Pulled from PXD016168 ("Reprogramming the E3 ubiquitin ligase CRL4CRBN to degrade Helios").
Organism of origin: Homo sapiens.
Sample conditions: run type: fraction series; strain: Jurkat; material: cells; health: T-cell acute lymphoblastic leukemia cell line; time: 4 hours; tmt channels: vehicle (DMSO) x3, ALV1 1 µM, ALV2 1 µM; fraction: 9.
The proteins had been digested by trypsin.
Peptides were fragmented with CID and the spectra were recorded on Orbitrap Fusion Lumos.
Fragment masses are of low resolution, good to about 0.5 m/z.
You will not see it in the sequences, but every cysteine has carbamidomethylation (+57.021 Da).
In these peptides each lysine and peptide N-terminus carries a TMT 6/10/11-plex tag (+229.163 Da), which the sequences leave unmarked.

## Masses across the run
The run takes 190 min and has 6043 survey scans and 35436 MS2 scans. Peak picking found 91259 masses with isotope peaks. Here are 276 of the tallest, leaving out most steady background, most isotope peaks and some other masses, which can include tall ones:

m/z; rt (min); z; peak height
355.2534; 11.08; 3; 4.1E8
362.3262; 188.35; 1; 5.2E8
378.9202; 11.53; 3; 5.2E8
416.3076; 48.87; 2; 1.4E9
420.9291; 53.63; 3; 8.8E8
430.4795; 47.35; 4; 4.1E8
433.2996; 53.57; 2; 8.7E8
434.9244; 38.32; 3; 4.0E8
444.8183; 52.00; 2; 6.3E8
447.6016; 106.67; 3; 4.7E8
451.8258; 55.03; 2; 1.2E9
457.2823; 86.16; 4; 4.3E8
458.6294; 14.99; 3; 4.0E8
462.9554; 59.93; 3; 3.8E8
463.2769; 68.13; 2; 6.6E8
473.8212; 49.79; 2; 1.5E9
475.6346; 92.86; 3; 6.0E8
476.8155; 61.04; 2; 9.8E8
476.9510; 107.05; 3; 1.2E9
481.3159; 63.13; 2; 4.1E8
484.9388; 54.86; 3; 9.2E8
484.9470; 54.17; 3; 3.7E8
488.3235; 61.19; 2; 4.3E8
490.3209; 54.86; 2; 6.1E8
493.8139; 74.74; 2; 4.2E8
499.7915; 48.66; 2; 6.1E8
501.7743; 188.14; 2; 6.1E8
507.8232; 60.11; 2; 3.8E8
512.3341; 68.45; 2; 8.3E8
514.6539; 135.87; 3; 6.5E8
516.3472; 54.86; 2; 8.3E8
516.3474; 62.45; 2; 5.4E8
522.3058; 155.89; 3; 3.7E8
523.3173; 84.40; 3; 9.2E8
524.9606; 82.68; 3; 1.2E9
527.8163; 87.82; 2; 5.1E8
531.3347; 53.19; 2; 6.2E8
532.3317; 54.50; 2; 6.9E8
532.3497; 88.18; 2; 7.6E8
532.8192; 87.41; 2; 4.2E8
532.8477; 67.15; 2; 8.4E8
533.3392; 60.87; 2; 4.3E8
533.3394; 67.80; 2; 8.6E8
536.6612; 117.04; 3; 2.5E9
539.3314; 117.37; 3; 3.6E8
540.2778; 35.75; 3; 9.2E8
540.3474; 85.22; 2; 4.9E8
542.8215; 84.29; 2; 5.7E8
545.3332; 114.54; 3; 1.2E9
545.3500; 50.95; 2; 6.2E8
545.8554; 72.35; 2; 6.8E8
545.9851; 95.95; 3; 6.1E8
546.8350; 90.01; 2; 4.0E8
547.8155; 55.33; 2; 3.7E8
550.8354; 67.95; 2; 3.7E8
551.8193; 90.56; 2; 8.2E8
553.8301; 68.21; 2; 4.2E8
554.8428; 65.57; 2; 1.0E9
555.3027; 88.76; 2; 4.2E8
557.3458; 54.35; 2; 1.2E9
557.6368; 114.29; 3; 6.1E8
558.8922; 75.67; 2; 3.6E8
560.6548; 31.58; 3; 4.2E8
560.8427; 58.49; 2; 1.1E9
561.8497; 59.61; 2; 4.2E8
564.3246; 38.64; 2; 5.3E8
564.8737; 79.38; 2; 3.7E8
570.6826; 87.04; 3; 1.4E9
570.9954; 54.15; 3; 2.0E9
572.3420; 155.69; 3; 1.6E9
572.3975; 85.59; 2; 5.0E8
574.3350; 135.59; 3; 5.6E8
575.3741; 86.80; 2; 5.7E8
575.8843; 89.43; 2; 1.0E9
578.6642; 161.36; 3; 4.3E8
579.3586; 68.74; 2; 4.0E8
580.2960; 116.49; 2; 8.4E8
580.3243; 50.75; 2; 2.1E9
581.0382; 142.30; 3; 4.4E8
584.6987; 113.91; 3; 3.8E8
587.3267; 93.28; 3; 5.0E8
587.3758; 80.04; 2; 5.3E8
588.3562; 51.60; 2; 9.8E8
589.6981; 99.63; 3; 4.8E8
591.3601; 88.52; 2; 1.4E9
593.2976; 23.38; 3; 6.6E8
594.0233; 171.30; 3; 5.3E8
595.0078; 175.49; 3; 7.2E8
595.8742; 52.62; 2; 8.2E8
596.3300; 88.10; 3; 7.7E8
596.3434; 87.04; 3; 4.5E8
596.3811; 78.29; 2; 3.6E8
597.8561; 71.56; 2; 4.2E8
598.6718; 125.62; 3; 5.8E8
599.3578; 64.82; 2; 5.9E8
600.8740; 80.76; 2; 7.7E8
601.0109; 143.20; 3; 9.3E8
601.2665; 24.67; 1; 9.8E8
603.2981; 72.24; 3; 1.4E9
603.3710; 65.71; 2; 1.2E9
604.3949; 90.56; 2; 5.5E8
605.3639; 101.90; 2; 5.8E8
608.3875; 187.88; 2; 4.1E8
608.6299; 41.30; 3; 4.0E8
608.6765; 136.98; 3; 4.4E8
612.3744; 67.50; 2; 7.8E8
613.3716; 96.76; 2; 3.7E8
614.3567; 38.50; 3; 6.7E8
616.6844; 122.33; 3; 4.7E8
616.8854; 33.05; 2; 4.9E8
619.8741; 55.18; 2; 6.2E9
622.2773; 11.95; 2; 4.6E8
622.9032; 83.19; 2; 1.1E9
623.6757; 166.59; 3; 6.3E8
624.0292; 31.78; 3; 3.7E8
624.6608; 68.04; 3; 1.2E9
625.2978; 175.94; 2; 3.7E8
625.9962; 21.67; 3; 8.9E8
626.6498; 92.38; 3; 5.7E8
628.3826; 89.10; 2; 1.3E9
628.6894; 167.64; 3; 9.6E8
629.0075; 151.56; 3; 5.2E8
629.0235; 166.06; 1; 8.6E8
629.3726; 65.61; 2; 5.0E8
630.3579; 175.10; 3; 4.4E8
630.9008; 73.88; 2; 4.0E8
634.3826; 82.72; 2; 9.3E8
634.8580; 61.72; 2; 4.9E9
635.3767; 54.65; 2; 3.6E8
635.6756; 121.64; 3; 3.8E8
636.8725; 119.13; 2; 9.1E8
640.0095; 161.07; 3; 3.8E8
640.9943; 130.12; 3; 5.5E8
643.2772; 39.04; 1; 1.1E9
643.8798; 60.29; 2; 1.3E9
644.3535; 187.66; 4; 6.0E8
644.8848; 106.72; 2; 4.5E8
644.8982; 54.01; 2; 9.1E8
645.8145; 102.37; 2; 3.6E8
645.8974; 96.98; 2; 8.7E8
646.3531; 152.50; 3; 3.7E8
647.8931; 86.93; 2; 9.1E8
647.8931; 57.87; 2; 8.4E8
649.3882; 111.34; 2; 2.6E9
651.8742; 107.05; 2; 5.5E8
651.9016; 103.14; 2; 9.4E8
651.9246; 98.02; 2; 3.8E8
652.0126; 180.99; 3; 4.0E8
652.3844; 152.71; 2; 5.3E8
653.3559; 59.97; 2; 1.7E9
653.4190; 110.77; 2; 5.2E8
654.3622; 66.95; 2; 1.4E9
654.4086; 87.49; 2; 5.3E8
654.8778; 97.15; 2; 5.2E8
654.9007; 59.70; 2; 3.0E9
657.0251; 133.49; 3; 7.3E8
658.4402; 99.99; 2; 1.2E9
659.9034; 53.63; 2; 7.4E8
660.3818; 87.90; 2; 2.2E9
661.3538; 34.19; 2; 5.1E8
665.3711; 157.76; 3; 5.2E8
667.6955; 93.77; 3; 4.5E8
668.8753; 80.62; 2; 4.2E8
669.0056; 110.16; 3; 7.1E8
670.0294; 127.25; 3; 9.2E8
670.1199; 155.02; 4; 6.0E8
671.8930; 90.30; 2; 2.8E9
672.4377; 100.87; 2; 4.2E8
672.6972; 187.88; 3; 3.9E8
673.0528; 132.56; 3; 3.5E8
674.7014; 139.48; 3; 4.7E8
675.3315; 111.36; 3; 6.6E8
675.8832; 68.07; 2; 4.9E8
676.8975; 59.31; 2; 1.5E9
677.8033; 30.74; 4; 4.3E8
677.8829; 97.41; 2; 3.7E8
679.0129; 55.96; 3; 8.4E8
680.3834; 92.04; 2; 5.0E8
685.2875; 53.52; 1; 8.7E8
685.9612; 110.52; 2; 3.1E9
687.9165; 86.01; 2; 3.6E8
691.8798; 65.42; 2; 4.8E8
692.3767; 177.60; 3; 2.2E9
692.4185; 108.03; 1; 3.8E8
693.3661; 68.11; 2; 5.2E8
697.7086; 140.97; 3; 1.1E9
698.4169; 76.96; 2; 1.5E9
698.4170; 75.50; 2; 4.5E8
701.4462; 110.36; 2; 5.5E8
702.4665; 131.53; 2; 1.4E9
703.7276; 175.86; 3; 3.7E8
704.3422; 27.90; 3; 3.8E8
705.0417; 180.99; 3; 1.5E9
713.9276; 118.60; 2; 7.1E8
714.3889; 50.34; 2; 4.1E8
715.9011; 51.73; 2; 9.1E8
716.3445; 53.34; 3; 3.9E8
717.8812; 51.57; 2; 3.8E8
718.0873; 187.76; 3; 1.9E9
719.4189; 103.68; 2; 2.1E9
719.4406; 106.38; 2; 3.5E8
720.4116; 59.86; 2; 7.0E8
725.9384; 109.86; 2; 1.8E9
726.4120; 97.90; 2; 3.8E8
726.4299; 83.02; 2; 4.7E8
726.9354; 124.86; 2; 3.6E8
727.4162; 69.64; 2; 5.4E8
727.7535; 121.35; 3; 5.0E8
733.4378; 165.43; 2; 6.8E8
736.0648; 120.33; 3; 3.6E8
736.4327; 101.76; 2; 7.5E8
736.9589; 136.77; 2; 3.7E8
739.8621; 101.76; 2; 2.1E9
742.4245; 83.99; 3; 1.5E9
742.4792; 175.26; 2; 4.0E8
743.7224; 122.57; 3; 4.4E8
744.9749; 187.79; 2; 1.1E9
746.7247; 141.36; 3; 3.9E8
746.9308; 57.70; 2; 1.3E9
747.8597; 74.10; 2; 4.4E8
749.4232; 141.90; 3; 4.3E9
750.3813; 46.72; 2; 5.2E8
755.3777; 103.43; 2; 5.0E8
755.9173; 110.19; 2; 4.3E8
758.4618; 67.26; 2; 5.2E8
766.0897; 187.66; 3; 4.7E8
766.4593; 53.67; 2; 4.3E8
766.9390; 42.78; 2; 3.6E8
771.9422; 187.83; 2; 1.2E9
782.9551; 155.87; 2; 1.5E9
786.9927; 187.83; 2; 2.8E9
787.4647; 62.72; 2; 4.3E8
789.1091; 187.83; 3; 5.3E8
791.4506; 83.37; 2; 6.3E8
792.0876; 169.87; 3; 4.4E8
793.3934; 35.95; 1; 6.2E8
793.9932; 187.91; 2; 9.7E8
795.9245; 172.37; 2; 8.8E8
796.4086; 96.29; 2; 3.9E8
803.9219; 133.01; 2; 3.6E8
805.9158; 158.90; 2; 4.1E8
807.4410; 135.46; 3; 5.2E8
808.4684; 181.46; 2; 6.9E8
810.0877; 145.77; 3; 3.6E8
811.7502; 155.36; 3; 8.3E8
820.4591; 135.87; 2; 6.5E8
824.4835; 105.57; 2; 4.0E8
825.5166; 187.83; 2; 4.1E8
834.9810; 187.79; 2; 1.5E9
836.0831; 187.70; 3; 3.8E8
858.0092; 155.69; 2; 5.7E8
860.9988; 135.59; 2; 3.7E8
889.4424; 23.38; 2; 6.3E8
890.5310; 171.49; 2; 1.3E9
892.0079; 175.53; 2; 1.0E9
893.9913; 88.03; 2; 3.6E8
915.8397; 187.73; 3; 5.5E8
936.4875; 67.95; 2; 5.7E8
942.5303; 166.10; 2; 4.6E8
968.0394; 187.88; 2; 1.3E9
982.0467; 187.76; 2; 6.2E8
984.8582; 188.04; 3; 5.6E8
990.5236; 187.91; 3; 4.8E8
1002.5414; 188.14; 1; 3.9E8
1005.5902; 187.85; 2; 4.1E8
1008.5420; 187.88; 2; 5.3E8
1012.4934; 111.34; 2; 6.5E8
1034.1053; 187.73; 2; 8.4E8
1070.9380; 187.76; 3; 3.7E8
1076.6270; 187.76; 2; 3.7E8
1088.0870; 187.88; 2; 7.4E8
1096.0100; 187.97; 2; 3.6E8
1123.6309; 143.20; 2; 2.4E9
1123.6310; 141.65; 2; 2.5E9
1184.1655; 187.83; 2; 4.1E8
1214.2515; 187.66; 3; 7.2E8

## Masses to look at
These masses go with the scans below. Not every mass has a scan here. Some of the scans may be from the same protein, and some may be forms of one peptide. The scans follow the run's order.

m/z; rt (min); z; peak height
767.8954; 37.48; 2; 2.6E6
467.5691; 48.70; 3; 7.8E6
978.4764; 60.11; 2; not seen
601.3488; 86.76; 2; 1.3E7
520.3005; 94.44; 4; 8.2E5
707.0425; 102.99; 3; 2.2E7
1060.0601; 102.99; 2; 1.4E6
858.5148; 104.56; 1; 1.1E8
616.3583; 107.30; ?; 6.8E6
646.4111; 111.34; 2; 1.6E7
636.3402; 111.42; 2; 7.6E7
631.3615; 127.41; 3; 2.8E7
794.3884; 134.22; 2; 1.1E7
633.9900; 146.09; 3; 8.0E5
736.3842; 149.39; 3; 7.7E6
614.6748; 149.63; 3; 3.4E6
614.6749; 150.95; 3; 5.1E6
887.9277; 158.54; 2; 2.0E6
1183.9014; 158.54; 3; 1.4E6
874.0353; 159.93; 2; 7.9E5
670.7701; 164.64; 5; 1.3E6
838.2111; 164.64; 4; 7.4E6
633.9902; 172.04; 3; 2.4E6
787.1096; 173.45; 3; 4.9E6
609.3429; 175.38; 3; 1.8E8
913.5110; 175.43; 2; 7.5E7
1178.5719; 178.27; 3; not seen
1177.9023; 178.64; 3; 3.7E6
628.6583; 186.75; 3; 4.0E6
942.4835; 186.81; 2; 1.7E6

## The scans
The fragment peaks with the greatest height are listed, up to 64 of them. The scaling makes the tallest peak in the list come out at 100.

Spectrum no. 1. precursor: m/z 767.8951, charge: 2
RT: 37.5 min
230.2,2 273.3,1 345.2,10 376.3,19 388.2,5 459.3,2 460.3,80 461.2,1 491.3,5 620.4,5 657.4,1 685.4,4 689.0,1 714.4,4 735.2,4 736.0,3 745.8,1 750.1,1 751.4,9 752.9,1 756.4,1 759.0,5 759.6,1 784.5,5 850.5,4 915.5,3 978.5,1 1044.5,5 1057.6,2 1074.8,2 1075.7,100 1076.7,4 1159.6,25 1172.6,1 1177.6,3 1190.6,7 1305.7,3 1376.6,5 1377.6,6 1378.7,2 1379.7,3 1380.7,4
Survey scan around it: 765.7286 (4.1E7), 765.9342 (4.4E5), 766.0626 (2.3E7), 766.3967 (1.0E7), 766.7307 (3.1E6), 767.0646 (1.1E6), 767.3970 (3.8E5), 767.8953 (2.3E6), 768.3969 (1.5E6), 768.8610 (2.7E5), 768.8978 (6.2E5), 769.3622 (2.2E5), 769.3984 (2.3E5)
Assignments: y1 +K (376.3); y2 +D (491.3); y3 +E (620.4); y4 +M (751.4); y5 +V (850.5); y7 +PQ (1075.7); y8 +D (1190.6); b1 +D (345.2); b2 +D (460.3); b4 +PQ (685.4); b5 +V (784.5); b6 +M (915.5); b7 +E (1044.5); b8 +D (1159.6); y7-H2O (1057.6); precursor-H2O++ (759.0); b2 isotope (461.2); y7 isotope (1076.7)
Sequence: DDPQVMEDK
Reliability: 0.99
Could also be: -

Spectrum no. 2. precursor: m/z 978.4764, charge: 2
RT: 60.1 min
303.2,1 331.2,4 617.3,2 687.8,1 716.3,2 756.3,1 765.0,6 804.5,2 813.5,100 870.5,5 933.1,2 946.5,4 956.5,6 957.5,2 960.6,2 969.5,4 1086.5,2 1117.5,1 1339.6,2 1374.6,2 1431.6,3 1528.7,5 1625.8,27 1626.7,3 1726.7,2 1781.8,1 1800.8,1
Assignments: y5 (617.3); y6 +V (716.3); y8 +PG (870.5); y10 +CS (1117.5); y12 +PC (1374.6); y13 +G (1431.6); y14 +P (1528.7); y14++ (765.0); y15 +P (1625.8); y15++ (813.5); b1 +T (331.2); b8 (1086.5); b11 +PGV (1339.6); b15 (1781.8); precursor-H2O++ (969.5); y15 isotope (1626.7)
Sequence: TPPGPCCSPGVGWAQR
Reliability: 0.99
Could also be: -

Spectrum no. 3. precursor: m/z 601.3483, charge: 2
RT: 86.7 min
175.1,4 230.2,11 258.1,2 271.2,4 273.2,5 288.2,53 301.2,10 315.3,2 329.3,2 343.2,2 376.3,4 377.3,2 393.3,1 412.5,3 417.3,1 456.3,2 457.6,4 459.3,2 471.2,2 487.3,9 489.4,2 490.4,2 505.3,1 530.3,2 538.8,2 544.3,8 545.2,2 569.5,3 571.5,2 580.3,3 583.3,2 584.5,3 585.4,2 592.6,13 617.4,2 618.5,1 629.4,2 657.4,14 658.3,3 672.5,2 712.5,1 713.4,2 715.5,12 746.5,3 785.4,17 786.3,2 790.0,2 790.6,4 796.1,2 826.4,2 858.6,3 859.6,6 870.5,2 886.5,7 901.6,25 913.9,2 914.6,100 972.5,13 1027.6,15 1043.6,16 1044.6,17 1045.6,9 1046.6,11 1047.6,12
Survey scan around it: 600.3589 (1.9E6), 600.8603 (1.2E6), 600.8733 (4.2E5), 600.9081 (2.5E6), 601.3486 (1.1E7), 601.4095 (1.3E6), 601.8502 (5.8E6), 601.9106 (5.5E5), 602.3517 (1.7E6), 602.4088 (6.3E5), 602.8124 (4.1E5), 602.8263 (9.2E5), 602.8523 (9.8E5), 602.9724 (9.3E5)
Assignments: y1 +R (175.1); y2 +I (288.2); y3 +E (417.3); y6 +GLQ (715.5); y7 +W (901.6); b1 +A (301.2); b2 +W (487.3); b3 +G (544.3); b4 +L (657.4); b5 +Q (785.4); b6 +E (914.6); b7 +I (1027.6); y2-NH3 (271.2); a2 (459.3); a4 (629.4); a6 (886.5); precursor-H2O++ (592.6); b5 isotope (786.3)
Sequence: AWGLQEIR
Reliability: 0.99
Could also be: -

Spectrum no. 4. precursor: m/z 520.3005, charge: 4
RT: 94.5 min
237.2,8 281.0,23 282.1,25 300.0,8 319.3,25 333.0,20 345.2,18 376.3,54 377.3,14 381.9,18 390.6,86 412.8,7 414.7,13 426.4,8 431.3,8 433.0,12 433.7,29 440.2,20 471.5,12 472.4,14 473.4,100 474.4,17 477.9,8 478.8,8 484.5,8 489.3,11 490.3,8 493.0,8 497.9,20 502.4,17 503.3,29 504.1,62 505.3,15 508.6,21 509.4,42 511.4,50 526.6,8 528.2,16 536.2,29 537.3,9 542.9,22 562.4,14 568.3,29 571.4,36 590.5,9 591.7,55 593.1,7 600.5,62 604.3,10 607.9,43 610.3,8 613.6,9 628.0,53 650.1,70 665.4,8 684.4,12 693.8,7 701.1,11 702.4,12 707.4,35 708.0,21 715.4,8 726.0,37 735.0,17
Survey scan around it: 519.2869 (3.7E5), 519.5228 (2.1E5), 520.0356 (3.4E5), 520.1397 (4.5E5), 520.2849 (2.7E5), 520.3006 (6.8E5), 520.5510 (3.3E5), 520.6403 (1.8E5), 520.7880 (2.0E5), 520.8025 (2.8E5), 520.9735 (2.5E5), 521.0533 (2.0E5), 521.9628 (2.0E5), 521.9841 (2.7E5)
Assignments: y1 +K (376.3); y2 +P (473.4); y2++ (237.2); y3 +H (610.3); y5++ +IT (412.8); y7++ +FL (542.9); y8++ +D (600.5); y9++ +V (650.1); y10++ +D (707.4); b2 +LQ (471.5); b3 +G (528.2); b4 +H (665.4); b5++ +D (390.6); b7++ +VD (497.9); b8++ +F (571.4); b9++ +L (628.0); b10++ +I (684.4); b11++ +T (735.0); y1 isotope (377.3); y2 isotope (474.4)
Sequence: LQGHDVDFLITHPK
Reliability: 0.99
Could also be: -

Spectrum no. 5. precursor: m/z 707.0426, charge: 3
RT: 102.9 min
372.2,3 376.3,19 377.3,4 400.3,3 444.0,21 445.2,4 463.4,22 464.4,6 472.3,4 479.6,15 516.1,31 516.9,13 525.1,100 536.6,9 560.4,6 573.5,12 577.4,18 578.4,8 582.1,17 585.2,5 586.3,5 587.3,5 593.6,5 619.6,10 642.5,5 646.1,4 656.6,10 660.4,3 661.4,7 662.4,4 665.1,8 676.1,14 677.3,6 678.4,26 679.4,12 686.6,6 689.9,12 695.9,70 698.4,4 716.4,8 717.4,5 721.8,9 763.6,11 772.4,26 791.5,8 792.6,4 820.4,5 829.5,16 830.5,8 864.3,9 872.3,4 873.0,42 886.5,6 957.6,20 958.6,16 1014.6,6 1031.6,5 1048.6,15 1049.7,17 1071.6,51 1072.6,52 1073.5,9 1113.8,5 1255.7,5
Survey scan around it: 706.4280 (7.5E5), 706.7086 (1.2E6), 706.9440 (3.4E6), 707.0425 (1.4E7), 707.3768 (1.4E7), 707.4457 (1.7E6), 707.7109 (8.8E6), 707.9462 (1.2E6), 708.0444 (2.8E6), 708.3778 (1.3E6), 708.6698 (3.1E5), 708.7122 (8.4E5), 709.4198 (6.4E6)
Assignments: y1 +K (376.3); y2 +S (463.4); y3 +N (577.4); y4 +T (678.4); y5 +L (791.5); y7 +PC (1048.6); y7++ (525.1); y8++ +N (582.1); y10++ +GA (646.1); b4 (716.4); b5 +L (829.5); b6 +G (886.5); b7 +A (957.6); b7++ (479.6); b8 +N (1071.6); b8++ (536.6); b10++ +PC (665.1); b11++ +L (721.8); y3-NH3 (560.4); y4-H2O (660.4); y4-NH3 (661.4); y7-NH3 (1031.6); b4-H2O (698.4); y1 isotope (377.3); y2 isotope (464.4); y3 isotope (578.4); y4-NH3 isotope (662.4); y4 isotope (679.4); b4 isotope (717.4); y5 isotope (792.6); b5 isotope (830.5)
Sequence: DLEELGANPCLTNSK
Reliability: 0.99
Could also be: -

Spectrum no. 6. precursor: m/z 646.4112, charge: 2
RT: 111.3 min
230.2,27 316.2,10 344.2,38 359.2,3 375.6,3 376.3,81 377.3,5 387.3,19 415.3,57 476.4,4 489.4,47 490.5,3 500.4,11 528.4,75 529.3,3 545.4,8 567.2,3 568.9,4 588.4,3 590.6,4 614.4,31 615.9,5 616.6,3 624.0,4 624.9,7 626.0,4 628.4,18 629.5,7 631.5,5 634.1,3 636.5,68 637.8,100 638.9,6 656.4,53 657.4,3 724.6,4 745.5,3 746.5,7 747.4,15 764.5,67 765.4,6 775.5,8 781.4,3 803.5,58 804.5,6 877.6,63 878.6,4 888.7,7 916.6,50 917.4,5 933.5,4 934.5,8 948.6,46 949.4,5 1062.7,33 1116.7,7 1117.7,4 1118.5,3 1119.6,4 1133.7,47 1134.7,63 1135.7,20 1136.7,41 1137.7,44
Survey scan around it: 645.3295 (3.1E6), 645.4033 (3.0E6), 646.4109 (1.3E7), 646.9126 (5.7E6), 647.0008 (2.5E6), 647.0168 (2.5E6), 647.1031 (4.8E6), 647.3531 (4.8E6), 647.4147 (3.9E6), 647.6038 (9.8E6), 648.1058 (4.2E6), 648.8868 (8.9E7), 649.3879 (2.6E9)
Assignments: y1 +K (376.3); y2 +I (489.4); y3 +F (636.5); y4 +Q (764.5); y5 +L (877.6); y6 +A (948.6); b1 +N (344.2); b2 +A (415.3); b3 +L (528.4); b4 +Q (656.4); b5 +F (803.5); b6 +I (916.6); y1-NH3 (359.2); y4-H2O (746.5); y4-NH3 (747.4); a1 (316.2); a2 (387.3); a3 (500.4); a4 (628.4); a5 (775.5); a6 (888.7); precursor-H2O++ (637.8); y1 isotope (377.3); y2 isotope (490.5); b3 isotope (529.3); b4 isotope (657.4); y4 isotope (765.4); b5 isotope (804.5); y5 isotope (878.6); b6 isotope (917.4); y6 isotope (949.4)
Sequence: NALQFIK
Reliability: 0.99
Could also be: -

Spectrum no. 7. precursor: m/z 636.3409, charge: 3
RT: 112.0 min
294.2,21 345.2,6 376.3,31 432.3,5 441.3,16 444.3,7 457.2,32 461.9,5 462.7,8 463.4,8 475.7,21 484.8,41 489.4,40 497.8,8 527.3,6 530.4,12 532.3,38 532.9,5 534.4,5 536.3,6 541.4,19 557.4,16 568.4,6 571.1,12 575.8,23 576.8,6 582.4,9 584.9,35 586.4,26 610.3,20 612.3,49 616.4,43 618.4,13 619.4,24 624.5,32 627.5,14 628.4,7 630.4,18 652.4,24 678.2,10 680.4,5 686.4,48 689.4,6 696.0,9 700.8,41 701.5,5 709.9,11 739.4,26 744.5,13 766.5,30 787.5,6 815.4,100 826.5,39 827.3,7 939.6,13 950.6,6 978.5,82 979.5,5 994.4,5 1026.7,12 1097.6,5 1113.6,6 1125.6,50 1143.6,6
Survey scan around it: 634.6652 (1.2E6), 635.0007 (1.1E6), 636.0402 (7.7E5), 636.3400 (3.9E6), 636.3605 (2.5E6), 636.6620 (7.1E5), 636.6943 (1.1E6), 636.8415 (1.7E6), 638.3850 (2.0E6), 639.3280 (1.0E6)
Assignments: no assignments
Sequence: no confident match

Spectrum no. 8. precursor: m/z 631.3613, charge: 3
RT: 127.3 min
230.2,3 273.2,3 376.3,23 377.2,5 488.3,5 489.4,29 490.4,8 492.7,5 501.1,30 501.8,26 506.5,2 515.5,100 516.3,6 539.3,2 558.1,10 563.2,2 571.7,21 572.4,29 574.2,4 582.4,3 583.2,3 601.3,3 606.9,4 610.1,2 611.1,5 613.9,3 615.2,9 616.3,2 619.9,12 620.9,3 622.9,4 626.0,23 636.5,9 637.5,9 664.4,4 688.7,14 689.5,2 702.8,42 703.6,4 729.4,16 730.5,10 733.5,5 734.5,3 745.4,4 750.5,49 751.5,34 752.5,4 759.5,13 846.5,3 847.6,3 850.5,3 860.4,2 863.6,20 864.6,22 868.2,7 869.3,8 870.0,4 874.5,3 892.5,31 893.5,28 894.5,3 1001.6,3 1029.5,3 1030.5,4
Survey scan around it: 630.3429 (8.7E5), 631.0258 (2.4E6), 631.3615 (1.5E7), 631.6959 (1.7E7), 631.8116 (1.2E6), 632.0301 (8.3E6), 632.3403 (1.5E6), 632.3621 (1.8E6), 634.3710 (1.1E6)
Assignments: y1 +K (376.3); y2 +L (489.4); y3 +F (636.5); y4 +N (750.5); y5 +L (863.6); y6++ +H (501.1); y7++ +Y (582.4); b2 +EE (488.3); b3 +I (601.3); b4 +Q (729.4); b5 +Y (892.5); b6 +H (1029.5); b6++ (515.5); b7++ +L (571.7); y4-NH3 (733.5); y5-NH3 (846.5); b5-H2O (874.5); b8-H2O++ (619.9); b9++ or y9++ (702.8); y1 isotope (377.2); y2 isotope (490.4); b4 isotope (730.5)
Sequence: EEIQYHLNFLK
Reliability: 0.99
Could also be: -

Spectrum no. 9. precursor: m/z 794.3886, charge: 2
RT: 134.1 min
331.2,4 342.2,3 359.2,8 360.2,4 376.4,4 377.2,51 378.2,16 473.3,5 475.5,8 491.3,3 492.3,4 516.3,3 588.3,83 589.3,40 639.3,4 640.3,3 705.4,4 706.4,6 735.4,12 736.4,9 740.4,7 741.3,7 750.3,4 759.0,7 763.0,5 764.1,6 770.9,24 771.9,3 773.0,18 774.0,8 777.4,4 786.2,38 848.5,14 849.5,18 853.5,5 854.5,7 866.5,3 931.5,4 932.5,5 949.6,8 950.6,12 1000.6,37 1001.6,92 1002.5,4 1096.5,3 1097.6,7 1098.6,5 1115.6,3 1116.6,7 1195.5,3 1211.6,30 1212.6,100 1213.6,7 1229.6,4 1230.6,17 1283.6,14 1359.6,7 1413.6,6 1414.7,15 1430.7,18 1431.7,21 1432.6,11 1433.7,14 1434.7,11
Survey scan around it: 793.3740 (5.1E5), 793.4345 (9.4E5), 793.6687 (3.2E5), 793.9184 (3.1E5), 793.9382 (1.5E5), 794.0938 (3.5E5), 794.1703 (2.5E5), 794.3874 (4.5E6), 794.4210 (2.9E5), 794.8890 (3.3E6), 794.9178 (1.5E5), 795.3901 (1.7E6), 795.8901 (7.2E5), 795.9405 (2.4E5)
Assignments: y3 +AMR (377.2); y4 +D (492.3); y5 +F (639.3); y6 +T (740.4); y7 +L (853.5); y8 +F (1000.6); y9 +D (1115.6); y10 +N (1229.6); b1 +E (359.2); b2 +N (473.3); b3 +D (588.3); b4 +F (735.4); b5 +L (848.5); b6 +T (949.6); b7 +F (1096.5); b8 +D (1211.6); b10 +AM (1413.6); y9-H2O (1097.6); b6-H2O (931.5); b6-NH3 (932.5); a1 (331.2); y3 isotope (378.2); b3 isotope (589.3)
Sequence: ENDFLTFDAMR
Reliability: 0.99
Could also be: -

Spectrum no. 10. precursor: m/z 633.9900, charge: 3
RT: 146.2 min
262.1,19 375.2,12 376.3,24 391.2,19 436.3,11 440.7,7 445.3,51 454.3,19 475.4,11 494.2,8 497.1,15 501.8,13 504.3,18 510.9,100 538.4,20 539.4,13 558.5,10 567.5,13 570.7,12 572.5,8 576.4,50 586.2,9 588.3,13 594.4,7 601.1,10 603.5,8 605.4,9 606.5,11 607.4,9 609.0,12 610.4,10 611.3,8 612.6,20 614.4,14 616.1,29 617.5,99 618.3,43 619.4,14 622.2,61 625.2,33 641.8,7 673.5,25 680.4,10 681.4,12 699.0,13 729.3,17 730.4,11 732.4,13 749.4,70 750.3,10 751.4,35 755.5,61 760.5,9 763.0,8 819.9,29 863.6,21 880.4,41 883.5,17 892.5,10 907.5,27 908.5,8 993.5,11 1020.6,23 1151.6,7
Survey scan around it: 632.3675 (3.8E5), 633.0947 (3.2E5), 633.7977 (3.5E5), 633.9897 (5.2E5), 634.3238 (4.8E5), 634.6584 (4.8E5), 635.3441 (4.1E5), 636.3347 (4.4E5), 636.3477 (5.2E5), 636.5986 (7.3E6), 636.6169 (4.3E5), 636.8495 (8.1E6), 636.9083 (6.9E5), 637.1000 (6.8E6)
Assignments: y2 +SR (262.1); y3 +E (391.2); y4 +L (504.3); y5 +N (618.3); y6 +M (749.4); y7 +M (880.4); y7++ (440.7); y8 +L (993.5); y9++ +M[Oxidation] (570.7); y10++ +S (614.4); b3 +TQL (572.5); b4 +T (673.5); b5 +S (760.5); b6 +M[Oxidation] (907.5); b7 +L (1020.6); b7++ (510.9); b8 +M (1151.6); b8++ (576.4); b9++ +M (641.8); b10++ +N (699.0); b11++ +L (755.5); b12++ +E (819.9); b13++ +S (863.6); y10-H2O++ (605.4); b7-H2O++ (501.8); b8-H2O++ (567.5); y5 isotope (619.4); y6 isotope (750.3); b6 isotope (908.5)
Sequence: TQLTSM[Oxidation]LMMNLESR
Reliability: 0.99
Could also be: -

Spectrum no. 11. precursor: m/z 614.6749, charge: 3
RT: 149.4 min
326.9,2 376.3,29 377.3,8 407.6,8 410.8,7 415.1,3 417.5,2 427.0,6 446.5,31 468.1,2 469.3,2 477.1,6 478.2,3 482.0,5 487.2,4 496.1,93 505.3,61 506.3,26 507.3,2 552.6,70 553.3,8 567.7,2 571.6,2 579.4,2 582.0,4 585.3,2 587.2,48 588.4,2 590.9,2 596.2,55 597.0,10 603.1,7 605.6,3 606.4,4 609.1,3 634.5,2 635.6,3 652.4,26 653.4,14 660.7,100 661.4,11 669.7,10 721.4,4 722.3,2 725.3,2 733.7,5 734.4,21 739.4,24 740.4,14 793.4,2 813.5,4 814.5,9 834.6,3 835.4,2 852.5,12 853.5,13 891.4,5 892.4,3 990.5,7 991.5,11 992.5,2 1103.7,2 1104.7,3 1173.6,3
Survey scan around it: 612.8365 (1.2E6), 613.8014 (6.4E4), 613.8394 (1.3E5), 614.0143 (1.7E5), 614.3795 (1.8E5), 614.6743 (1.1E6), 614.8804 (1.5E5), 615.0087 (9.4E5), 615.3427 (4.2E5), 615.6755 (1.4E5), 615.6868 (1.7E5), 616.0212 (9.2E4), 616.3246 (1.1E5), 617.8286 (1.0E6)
Assignments: y1 +K (376.3); y2 +E (505.3); y3 +F (652.4); y4 +S (739.4); y5 +L (852.5); y8++ +M[Oxidation]AV (585.3); b6 (891.4); b6++ (446.5); b7 +V (990.5); b7++ (496.1); b8++ +L (552.6); b9++ +S (596.2); b10++ +F (669.7); y4-H2O (721.4); y5-H2O (834.6); b9-NH3 (1173.6); b10-H2O++ (660.7); y1 isotope (377.3); y2 isotope (506.3); y3 isotope (653.4); y4-H2O isotope (722.3); y4 isotope (740.4); b6 isotope (892.4)
Sequence: SDLQM[Oxidation]AVLSFEK
Reliability: 0.99
Could also be: -

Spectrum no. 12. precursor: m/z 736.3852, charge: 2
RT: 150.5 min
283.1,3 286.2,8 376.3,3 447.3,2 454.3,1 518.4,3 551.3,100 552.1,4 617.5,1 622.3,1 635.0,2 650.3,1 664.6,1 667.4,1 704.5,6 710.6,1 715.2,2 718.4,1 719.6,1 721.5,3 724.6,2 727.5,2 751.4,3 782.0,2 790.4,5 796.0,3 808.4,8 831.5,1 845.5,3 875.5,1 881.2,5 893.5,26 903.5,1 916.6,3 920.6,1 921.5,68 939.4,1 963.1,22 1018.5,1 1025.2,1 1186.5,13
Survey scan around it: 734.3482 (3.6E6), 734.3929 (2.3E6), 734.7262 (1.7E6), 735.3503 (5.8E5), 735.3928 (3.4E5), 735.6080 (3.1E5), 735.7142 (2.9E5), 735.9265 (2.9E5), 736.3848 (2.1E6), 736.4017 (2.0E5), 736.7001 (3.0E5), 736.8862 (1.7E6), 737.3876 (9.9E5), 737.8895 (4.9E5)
Assignments: y1 +K (376.3); y5 (921.5); b3 +SFS (551.3); b5 +EQ (808.4); y2-H2O (518.4); b5-H2O (790.4)
Sequence: SFSEQQCK
Reliability: 0.55
Could also be: -

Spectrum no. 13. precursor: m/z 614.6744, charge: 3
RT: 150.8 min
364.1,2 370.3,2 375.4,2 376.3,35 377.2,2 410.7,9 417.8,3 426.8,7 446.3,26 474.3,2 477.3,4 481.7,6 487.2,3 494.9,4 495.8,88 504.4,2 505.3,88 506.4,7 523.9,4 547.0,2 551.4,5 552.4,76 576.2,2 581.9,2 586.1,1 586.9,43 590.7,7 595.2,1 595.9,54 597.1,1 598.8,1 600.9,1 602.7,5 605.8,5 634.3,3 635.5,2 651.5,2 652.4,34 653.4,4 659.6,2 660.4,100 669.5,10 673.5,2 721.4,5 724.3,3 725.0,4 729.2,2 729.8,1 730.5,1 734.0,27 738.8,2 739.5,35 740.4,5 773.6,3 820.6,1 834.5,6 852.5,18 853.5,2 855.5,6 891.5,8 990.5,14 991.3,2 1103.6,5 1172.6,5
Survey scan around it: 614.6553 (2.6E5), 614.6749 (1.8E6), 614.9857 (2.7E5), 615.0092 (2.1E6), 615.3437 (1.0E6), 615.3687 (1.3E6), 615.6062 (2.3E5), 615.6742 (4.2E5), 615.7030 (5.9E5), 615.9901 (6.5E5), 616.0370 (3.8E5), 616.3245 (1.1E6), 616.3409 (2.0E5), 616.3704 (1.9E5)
Same precursor as scan 11. The peaks in common include scan 11's b8++, b9++, b10++, y1, y2, y3, y4 and y5.
Assignments: y1 +K (376.3); y2 +E (505.3); y3 +F (652.4); y4 +S (739.5); y5 +L (852.5); y5++ (426.8); b4 (673.5); b5++ +M[Oxidation] (410.7); b6 +A (891.5); b6++ (446.3); b7 +V (990.5); b7++ (495.8); b8 +L (1103.6); b8++ (552.4); b9++ +S (595.9); b10++ +F (669.5); b11++ +E (734.0); y3-H2O (634.3); y4-H2O (721.4); y5-H2O (834.5); b9-H2O (1172.6); b9-H2O++ (586.9); b10-H2O++ (660.4); b11-H2O++ (725.0); y1 isotope (377.2); y2 isotope (506.4); y3-H2O isotope (635.5); y3 isotope (653.4); y4 isotope (740.4); y5 isotope (853.5); b7 isotope (991.3)
Sequence: SDLQM[Oxidation]AVLSFEK
Reliability: 0.99
Could also be: -

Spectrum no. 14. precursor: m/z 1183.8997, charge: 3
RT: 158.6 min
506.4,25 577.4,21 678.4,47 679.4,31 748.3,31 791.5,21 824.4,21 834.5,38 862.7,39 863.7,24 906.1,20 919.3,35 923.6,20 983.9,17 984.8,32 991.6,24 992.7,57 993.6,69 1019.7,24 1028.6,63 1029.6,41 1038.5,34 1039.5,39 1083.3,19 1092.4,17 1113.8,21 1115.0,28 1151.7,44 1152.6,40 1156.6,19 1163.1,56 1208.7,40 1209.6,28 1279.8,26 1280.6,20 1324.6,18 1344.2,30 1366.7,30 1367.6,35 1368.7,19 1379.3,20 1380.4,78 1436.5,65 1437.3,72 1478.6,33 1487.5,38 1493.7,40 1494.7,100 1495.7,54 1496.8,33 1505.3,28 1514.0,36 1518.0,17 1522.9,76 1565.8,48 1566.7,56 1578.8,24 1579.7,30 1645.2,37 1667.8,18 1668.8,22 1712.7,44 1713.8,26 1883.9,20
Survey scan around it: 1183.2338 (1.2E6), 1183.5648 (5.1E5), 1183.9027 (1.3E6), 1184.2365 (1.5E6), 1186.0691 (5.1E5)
Assignments: y4 (506.4); y5 +A (577.4); y6 +T (678.4); y7 +L (791.5); y9 +EA (991.6); y14 (1493.7); y21++ (1092.4); b5 (824.4); b6 +V (923.6); b7 +D (1038.5); b8 +L (1151.7); b9 +G (1208.7); b11 +SA (1366.7); b12++ +Q[Deamidated] (748.3); b14 +GD (1667.8); b14++ (834.5); b18++ (1028.6); b20++ +GN (1113.8); b23++ +DSE (1279.8); b24++ +E (1344.2); b29++ (1578.8); b17-H2O++ (983.9); b18-H2O++ (1019.7); b26++ or y13 (1436.5); b8 isotope (1152.6); b9 isotope (1209.6); b14 isotope (1668.8)
Sequence: LHSQEVDLGSAQ[Deamidated]GDGLM[Oxidation]AGNDSEEALTALMSR isolated at M+1
Reliability: 0.65
Could also be: LHSQ[Deamidated]EVDLGSAQGDGLM[Oxidation]AGNDSEEALTALMSR isolated at M+1, probability 0.15; LHSQEVDLGSAQGDGLM[Oxidation]AGN[Deamidated]DSEEALTALMSR isolated at M+1, probability 0.10

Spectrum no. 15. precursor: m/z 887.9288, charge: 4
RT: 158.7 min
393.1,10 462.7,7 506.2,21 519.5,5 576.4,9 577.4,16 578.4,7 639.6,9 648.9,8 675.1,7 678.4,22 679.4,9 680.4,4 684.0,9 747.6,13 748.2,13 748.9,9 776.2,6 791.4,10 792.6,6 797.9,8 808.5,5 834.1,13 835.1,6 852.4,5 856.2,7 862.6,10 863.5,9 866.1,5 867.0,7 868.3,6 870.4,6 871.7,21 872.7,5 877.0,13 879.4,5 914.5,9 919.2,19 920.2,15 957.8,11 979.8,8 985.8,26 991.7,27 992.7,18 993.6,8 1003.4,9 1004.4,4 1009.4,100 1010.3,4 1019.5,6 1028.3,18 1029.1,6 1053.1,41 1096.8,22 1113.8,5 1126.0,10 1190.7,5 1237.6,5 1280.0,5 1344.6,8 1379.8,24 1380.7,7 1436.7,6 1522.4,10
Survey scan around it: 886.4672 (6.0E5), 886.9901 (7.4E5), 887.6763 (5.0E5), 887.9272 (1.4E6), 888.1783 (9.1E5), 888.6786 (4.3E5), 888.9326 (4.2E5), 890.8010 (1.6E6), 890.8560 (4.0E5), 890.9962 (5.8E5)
Assignments: y3 +MSR (393.1); y4 +L (506.2); y5 +A (577.4); y6 +T (678.4); y7 +L (791.4); y8 +A (862.6); y9 +E (991.7); y13 (1436.7); y14++ +G (747.6); b8++ (576.4); b11++ +GSA (684.0); b12++ +Q (748.2); b14++ +GD (834.1); b16++ +GL (919.2); b18++ +M[Oxidation]A (1028.3); b20++ +GN (1113.8); y5 isotope (578.4); y6 isotope (679.4); y7 isotope (792.6)
Sequence: LHSQEVDLGSAQGDGLM[Oxidation]AGNDSEEALTALMSR isolated at M+1
Reliability: 0.98
Could also be: -

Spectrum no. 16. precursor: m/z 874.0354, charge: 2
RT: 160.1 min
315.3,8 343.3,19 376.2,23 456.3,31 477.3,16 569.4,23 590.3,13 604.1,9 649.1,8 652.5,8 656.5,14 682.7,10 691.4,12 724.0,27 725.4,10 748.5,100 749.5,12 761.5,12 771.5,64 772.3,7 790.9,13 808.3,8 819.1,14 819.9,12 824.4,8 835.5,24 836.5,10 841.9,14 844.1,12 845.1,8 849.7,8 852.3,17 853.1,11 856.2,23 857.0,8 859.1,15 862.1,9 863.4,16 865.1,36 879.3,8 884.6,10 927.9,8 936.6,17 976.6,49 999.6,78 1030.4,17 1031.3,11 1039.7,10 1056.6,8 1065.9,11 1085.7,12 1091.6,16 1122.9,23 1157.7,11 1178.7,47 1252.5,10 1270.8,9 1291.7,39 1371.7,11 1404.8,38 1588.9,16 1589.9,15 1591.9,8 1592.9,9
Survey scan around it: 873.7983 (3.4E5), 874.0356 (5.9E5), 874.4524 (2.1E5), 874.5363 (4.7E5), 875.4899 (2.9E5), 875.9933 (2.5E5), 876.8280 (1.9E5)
Assignments: y1 +K (376.2); y2 +T (477.3); y3 +I (590.3); y4 +T (691.4); y5 +G (748.5); y6 +D (863.4); y7 +I (976.6); y8 +D (1091.6); y9 +S (1178.7); y10 +I (1291.7); y11 +I (1404.8); b1 +I (343.3); b2 +I (456.3); b3 +I (569.4); b4 +S (656.5); b5 +D (771.5); b6 +I (884.6); b7 +D (999.6); b8 +G (1056.6); b9 +T (1157.7); b10 +I (1270.8); b11 +T (1371.7); a1 (315.3); precursor-H2O++ (865.1); y5 isotope (749.5); b5 isotope (772.3)
Sequence: IIISDIDGTITK
Reliability: 0.99
Could also be: -

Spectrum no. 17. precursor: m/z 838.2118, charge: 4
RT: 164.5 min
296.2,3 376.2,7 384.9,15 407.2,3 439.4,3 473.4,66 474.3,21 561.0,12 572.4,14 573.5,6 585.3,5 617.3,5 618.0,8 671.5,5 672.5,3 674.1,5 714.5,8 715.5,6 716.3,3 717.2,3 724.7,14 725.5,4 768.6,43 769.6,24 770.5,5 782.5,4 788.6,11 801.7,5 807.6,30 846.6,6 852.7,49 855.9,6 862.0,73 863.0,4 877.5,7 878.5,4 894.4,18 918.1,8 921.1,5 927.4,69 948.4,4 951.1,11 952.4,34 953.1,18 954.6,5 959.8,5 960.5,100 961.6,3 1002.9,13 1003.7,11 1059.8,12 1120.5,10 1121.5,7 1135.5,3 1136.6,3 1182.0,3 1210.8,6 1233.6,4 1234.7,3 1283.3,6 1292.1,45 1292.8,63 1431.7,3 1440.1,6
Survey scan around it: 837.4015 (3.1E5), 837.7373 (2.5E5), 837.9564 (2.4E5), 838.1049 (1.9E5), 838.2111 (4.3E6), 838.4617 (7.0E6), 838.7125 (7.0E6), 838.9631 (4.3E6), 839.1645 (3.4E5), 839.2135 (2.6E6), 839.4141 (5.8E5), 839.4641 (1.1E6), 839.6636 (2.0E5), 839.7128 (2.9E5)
Assignments: y1 +K (376.2); y2 +P (473.4); y3 +V (572.4); y4 +V (671.5); y5 +P (768.6); y5++ (384.9); y15++ (952.4); y16++ +T (1002.9); b3 +QVQ (585.3); b4 +E (714.5); b5 +Y (877.5); b7 +QD (1120.5); b7++ (561.0); b8 +L (1233.6); b10++ +LT (724.7); b20++ (1292.1); y12-H2O++ (788.6); y2 isotope (474.3); y3 isotope (573.5); y5 isotope (769.6); b5 isotope (878.5); b7 isotope (1121.5); b8 isotope (1234.7)
Sequence: QVQEYQDLLTPVLHHTTEGYPVVPK
Reliability: 0.99
Could also be: -

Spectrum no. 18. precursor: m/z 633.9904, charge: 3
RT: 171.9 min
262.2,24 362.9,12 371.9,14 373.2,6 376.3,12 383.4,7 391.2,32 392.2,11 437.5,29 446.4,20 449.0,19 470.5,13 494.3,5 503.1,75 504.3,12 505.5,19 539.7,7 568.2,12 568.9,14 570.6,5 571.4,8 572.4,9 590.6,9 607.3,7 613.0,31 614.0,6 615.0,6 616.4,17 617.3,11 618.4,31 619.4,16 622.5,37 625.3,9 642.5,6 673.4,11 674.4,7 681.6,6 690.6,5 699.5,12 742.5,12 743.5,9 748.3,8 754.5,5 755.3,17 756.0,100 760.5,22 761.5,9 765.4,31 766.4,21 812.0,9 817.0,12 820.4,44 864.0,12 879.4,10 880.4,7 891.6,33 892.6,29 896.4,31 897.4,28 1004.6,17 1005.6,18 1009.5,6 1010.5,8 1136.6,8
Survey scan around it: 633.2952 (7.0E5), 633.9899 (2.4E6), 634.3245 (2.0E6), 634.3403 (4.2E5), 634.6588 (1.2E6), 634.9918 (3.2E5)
The same precursor as scan 10, but 26 min later. A modification may sit on another residue here, which would move the fragments between the two sites. Shared peaks include that scan's b3, b4, b5, b11++, y2, y3, y4 and y5.
Assignments: y2 +SR (262.2); y3 +E (391.2); y4 +L (504.3); y5 +N (618.4); y6 +M[Oxidation] (765.4); y6++ (383.4); y7 +M (896.4); y7++ (449.0); y8 +L (1009.5); y8++ (505.5); b3 +TQL (572.4); b4 +T (673.4); b5 +S (760.5); b6 +M (891.6); b6++ (446.4); b7 +L (1004.6); b7++ (503.1); b8++ +M (568.2); b11++ +M[Oxidation]NL (755.3); y3-H2O (373.2); y6-NH3 (748.3); y7-NH3 (879.4); b5-H2O (742.5); y3 isotope (392.2); y5 isotope (619.4); b5 isotope (761.5)
Sequence: TQLTSMLMM[Oxidation]NLESR
Reliability: 0.99
Could also be: -

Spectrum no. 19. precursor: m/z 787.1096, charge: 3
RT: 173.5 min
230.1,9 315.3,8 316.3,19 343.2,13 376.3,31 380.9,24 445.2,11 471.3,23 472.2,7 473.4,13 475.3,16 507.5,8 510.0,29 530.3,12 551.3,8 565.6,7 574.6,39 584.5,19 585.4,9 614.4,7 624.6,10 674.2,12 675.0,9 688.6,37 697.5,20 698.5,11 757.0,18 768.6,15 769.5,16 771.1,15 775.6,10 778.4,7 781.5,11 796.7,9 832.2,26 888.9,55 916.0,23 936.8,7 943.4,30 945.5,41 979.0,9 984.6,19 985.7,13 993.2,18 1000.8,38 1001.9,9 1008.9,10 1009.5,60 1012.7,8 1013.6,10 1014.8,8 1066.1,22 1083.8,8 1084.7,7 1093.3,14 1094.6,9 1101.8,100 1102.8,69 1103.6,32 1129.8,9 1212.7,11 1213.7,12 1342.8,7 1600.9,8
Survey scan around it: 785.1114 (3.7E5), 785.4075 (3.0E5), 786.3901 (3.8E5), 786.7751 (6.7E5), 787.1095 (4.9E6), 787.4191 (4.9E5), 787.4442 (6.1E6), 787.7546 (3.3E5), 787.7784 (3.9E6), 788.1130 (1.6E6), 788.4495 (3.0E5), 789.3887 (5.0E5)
Assignments: y1 +K (376.3); y2 +V (475.3); y3++ +R (316.3); y4++ +E (380.9); y5++ +E (445.2); y6++ +E (510.0); y7++ +E (574.6); y9++ +VE (688.6); y11++ +SE (796.7); y12++ +A (832.2); y13++ +L (888.9); y14++ +I (945.5); y15++ +Q (1008.9); b1 +I (343.2); b2 +Q (471.3); b3 +I (584.5); b4 +L (697.5); b5 +A (768.6); b7 +SE (984.6); b8 +V (1083.8); b9 +E (1212.7); b14++ (943.4); y3-NH3 (614.4); y14-NH3++ (936.8); a1 (315.3); b2 isotope (472.2); b3 isotope (585.4); b4 isotope (698.5); b7 isotope (985.7)
Sequence: IQILASEVEEEEERVK
Reliability: 0.99
Could also be: -

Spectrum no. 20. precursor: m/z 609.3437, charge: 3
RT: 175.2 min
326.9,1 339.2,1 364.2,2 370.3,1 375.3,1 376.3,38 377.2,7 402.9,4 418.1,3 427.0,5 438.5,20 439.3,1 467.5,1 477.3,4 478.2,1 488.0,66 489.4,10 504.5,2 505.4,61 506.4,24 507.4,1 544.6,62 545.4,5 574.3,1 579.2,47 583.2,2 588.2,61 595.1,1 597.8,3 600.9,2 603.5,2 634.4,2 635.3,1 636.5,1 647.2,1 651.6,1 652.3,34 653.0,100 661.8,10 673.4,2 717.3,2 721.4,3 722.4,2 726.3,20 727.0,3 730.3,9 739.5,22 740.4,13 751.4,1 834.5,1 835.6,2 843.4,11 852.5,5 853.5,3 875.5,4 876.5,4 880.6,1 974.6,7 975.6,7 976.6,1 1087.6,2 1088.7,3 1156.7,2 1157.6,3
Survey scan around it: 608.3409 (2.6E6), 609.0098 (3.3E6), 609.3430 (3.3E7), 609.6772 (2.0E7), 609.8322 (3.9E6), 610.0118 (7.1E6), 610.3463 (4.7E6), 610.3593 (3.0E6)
Compared with scan 13, the neutral mass is about 15.99 Da lighter. Shared peaks include scan 13's y1, y2, y3, y4, y5 and y5++. Shifted by that mass, divided by the ion's charge: that scan's b6 to 875.5, b6++ to 438.5, b7 to 974.6, b7++ to 488.0, b8++ to 544.6.
Assignments: y1 +K (376.3); y2 +E (505.4); y3 +F (652.3); y4 +S (739.5); y5 +L (852.5); y5++ (427.0); b3 +SDL (545.4); b6 +QMA (875.5); b6++ (438.5); b7 +V (974.6); b7++ (488.0); b8++ +L (544.6); b9++ +S (588.2); b10++ +F (661.8); b11++ +E (726.3); y3-H2O (634.4); y4-H2O (721.4); b9-NH3 (1157.6); b9-H2O++ (579.2); y1 isotope (377.2); y2 isotope (506.4); y3-H2O isotope (635.3); y4 isotope (740.4)
Sequence: SDLQMAVLSFEK
Reliability: 0.99
Could also be: -

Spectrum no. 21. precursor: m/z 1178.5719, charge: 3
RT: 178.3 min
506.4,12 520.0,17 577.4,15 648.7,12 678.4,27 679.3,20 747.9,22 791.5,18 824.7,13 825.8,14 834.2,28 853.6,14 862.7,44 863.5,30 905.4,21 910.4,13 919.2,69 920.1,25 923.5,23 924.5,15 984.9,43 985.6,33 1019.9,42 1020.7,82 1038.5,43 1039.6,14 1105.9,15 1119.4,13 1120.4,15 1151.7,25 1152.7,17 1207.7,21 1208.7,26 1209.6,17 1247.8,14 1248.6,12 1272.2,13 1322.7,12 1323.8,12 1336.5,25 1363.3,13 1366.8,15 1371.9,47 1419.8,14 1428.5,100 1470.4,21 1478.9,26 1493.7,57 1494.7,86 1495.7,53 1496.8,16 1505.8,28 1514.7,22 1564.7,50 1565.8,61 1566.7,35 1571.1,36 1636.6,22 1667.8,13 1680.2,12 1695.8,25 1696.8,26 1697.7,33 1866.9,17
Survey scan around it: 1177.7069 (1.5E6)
Assignments: y4 (506.4); y5 +A (577.4); y6 +T (678.4); y7 +L (791.5); y11 (1207.7); y12 +D (1322.7); y14 +GN (1493.7); y15 +A (1564.7); y16 +M (1695.8); y22++ (1119.4); y25++ +LGS (1247.8); b6 (923.5); b7 +D (1038.5); b7++ (520.0); b8 +L (1151.7); b9 +G (1208.7); b11 +SA (1366.8); b12 +Q (1494.7); b12++ (747.9); b14++ +GD (834.2); b16++ +GL (919.2); b17++ +M (984.9); b20++ +AGN (1105.9); b15++ or y8 (862.7); b18++ or y20++ (1019.9); b6 isotope (924.5); b7 isotope (1039.6); b8 isotope (1152.7); b9 isotope (1209.6); y12 isotope (1323.8); b12 isotope (1495.7); y16 isotope (1696.8)
Sequence: LHSQEVDLGSAQGDGLMAGNDSEEALTALMSR isolated at M+2
Reliability: 0.45
Could also be: LHSQEVDLGSAQ[Deamidated]GDGLMAGNDSEEALTALMSR isolated at M+1, probability 0.25; LHSQ[Deamidated]EVDLGSAQGDGLMAGNDSEEALTALMSR isolated at M+1, probability 0.15; LHSQEVDLGSAQGDGLMAGN[Deamidated]DSEEALTALMSR isolated at M+1, probability 0.15
The extra dalton could be deamidation or an isotope peak.

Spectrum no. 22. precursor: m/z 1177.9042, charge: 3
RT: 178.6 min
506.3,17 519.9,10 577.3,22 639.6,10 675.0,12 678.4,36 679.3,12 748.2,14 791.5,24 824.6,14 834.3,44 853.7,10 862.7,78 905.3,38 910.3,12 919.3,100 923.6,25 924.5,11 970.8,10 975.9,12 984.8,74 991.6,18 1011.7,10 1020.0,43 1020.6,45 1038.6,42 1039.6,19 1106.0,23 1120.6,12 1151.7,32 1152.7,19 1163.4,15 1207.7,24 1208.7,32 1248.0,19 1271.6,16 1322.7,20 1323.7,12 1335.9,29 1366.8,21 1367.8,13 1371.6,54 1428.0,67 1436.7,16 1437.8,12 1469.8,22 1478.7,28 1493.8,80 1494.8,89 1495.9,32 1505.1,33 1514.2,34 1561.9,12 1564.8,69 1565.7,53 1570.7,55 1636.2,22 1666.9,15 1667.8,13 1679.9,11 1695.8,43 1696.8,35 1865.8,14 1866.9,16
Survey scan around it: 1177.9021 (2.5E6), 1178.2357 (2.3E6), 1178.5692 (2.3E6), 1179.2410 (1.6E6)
Assignments: y4 (506.3); y5 +A (577.3); y6 +T (678.4); y7 +L (791.5); y9 +EA (991.6); y10 +E (1120.6); y11 +S (1207.7); y12 +D (1322.7); y13 +N (1436.7); y14 +G (1493.8); y15 +A (1564.8); y16 +M (1695.8); y17++ +L (905.3); y18 +G (1865.8); y25++ (1248.0); b5 (824.6); b6 +V (923.6); b7 +D (1038.6); b7++ (519.9); b8 +L (1151.7); b9 +G (1208.7); b11 +SA (1366.8); b12 +Q (1494.8); b12++ (748.2); b14 +GD (1666.9); b14++ (834.3); b16++ +GL (919.3); b17++ +M (984.8); b20++ +AGN (1106.0); b21++ +D (1163.4); b24++ +SEE (1335.9); b25++ +A (1371.6); b26++ +L (1428.0); b27++ +T (1478.7); b28++ +A (1514.2); b29++ +L (1570.7); b30++ +M (1636.2); y8 or b15++ (862.7); y6 isotope (679.3); b6 isotope (924.5); b7 isotope (1039.6); b8 isotope (1152.7); y12 isotope (1323.7); b11 isotope (1367.8); y13 isotope (1437.8); b12 isotope (1495.9); y15 isotope (1565.7); b14 isotope (1667.8); y16 isotope (1696.8); y18 isotope (1866.9)
Sequence: LHSQEVDLGSAQGDGLMAGNDSEEALTALMSR
Reliability: 0.99
Could also be: -

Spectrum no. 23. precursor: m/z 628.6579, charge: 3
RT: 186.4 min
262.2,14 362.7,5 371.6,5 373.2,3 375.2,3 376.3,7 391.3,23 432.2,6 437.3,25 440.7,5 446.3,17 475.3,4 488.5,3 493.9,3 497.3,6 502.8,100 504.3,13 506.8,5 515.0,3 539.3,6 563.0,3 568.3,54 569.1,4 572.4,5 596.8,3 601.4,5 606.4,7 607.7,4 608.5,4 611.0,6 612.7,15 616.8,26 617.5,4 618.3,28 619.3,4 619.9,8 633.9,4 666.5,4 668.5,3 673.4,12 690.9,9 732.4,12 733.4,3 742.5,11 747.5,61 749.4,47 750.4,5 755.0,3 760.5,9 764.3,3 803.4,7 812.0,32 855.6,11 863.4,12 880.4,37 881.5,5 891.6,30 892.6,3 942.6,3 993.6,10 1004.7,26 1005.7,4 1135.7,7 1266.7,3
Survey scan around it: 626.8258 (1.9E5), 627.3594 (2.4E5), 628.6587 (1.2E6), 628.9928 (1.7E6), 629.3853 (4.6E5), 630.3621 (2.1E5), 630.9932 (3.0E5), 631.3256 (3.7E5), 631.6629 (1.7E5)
Relative to scan 10, this peptide measures about 16.00 Da lighter. Shared peaks include that scan's y2, y3, y4, y5, y6, y7, y7++ and y8. Moved by the same mass, divided by the ion's charge: that scan's b6 to 891.6, b7 to 1004.7, b7++ to 502.8, b8 to 1135.7, b8++ to 568.3.
Assignments: y2 +SR (262.2); y3 +E (391.3); y4 +L (504.3); y5 +N (618.3); y6 +M (749.4); y6++ (375.2); y7 +M (880.4); y7++ (440.7); y8 +L (993.6); y8++ (497.3); y9++ +M (563.0); y10++ +S (606.4); b3 +TQL (572.4); b4 +T (673.4); b5 +S (760.5); b6 +M (891.6); b6++ (446.3); b7 +L (1004.7); b7++ (502.8); b8 +M (1135.7); b8++ (568.3); b9 +M (1266.7); b9++ (633.9); b10++ +N (690.9); b11++ +L (747.5); b12++ +E (812.0); b13++ +S (855.6); y3-H2O (373.2); y5-NH3 (601.4); y6-NH3 (732.4); y7-NH3 (863.4); b5-H2O (742.5); b7-H2O++ (493.9); y5 isotope (619.3); y6-NH3 isotope (733.4); y6 isotope (750.4); y7 isotope (881.5); b6 isotope (892.6); b7 isotope (1005.7)
Sequence: TQLTSMLMMNLESR
Reliability: 0.99
Could also be: -

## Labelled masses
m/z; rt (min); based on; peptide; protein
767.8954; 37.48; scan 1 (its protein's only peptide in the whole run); DDPQVMEDK; PRR3 (rests on one peptide)
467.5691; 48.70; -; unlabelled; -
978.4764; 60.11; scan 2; TPPGPCCSPGVGWAQR; CTU2
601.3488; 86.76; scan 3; AWGLQEIR; CTU2
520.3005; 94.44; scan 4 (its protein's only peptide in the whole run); LQGHDVDFLITHPK; POLM (rests on one peptide)
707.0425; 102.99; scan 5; DLEELGANPCLTNSK; BIRC6
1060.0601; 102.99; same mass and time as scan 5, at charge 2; DLEELGANPCLTNSK; BIRC6
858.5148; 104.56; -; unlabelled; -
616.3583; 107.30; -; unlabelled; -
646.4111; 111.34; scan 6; NALQFIK; PHKB
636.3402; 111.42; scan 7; unlabelled; -
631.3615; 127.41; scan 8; EEIQYHLNFLK; CENPQ
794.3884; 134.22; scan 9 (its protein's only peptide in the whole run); ENDFLTFDAMR; ERCC2 (rests on one peptide)
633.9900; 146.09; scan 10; TQLTSM[Oxidation]LMMNLESR; PMPCA
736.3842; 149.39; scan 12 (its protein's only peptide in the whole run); SFSEQQCK (uncertain); PRR9, if the peptide is right (rests on one peptide)
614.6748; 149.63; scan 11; SDLQM[Oxidation]AVLSFEK; UBA6
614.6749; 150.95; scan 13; SDLQM[Oxidation]AVLSFEK; UBA6
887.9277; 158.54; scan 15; LHSQEVDLGSAQGDGLM[Oxidation]AGNDSEEALTALMSR isolated at M+1; ACTR8
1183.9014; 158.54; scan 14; LHSQEVDLGSAQ[Deamidated]GDGLM[Oxidation]AGNDSEEALTALMSR isolated at M+1 (uncertain); ACTR8
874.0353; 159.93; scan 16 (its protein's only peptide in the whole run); IIISDIDGTITK; LPIN2 (rests on one peptide)
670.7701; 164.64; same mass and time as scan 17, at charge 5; QVQEYQDLLTPVLHHTTEGYPVVPK; PHKB
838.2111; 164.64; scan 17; QVQEYQDLLTPVLHHTTEGYPVVPK; PHKB
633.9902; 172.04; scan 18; TQLTSMLMM[Oxidation]NLESR; PMPCA
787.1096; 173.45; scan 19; IQILASEVEEEEERVK; CENPQ
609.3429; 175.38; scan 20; SDLQMAVLSFEK; UBA6
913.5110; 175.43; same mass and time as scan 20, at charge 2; SDLQMAVLSFEK; UBA6
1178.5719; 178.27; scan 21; LHSQEVDLGSAQGDGLMAGNDSEEALTALMSR isolated at M+2 (uncertain); ACTR8
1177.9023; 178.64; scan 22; LHSQEVDLGSAQGDGLMAGNDSEEALTALMSR; ACTR8
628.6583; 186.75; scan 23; TQLTSMLMMNLESR; PMPCA
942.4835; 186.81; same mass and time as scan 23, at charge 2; TQLTSMLMMNLESR; PMPCA

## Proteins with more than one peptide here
- Scans 2 and 3: 2 peptides of Cytoplasmic tRNA 2-thiolation protein 2 (CTU2, Q2VPK5). These scans cover residues 428-443 and 494-501 of its 515 residues.
- Scans 6 and 17: 2 peptides of Phosphorylase b kinase regulatory subunit beta (PHKB, Q93100). These scans cover residues 384-408 and 600-606 of its 1093 residues.
- Scans 8 and 19: 2 peptides of Centromere protein Q (CENPQ, Q7L2Z9). These scans cover residues 104-114 and 183-198 of its 268 residues.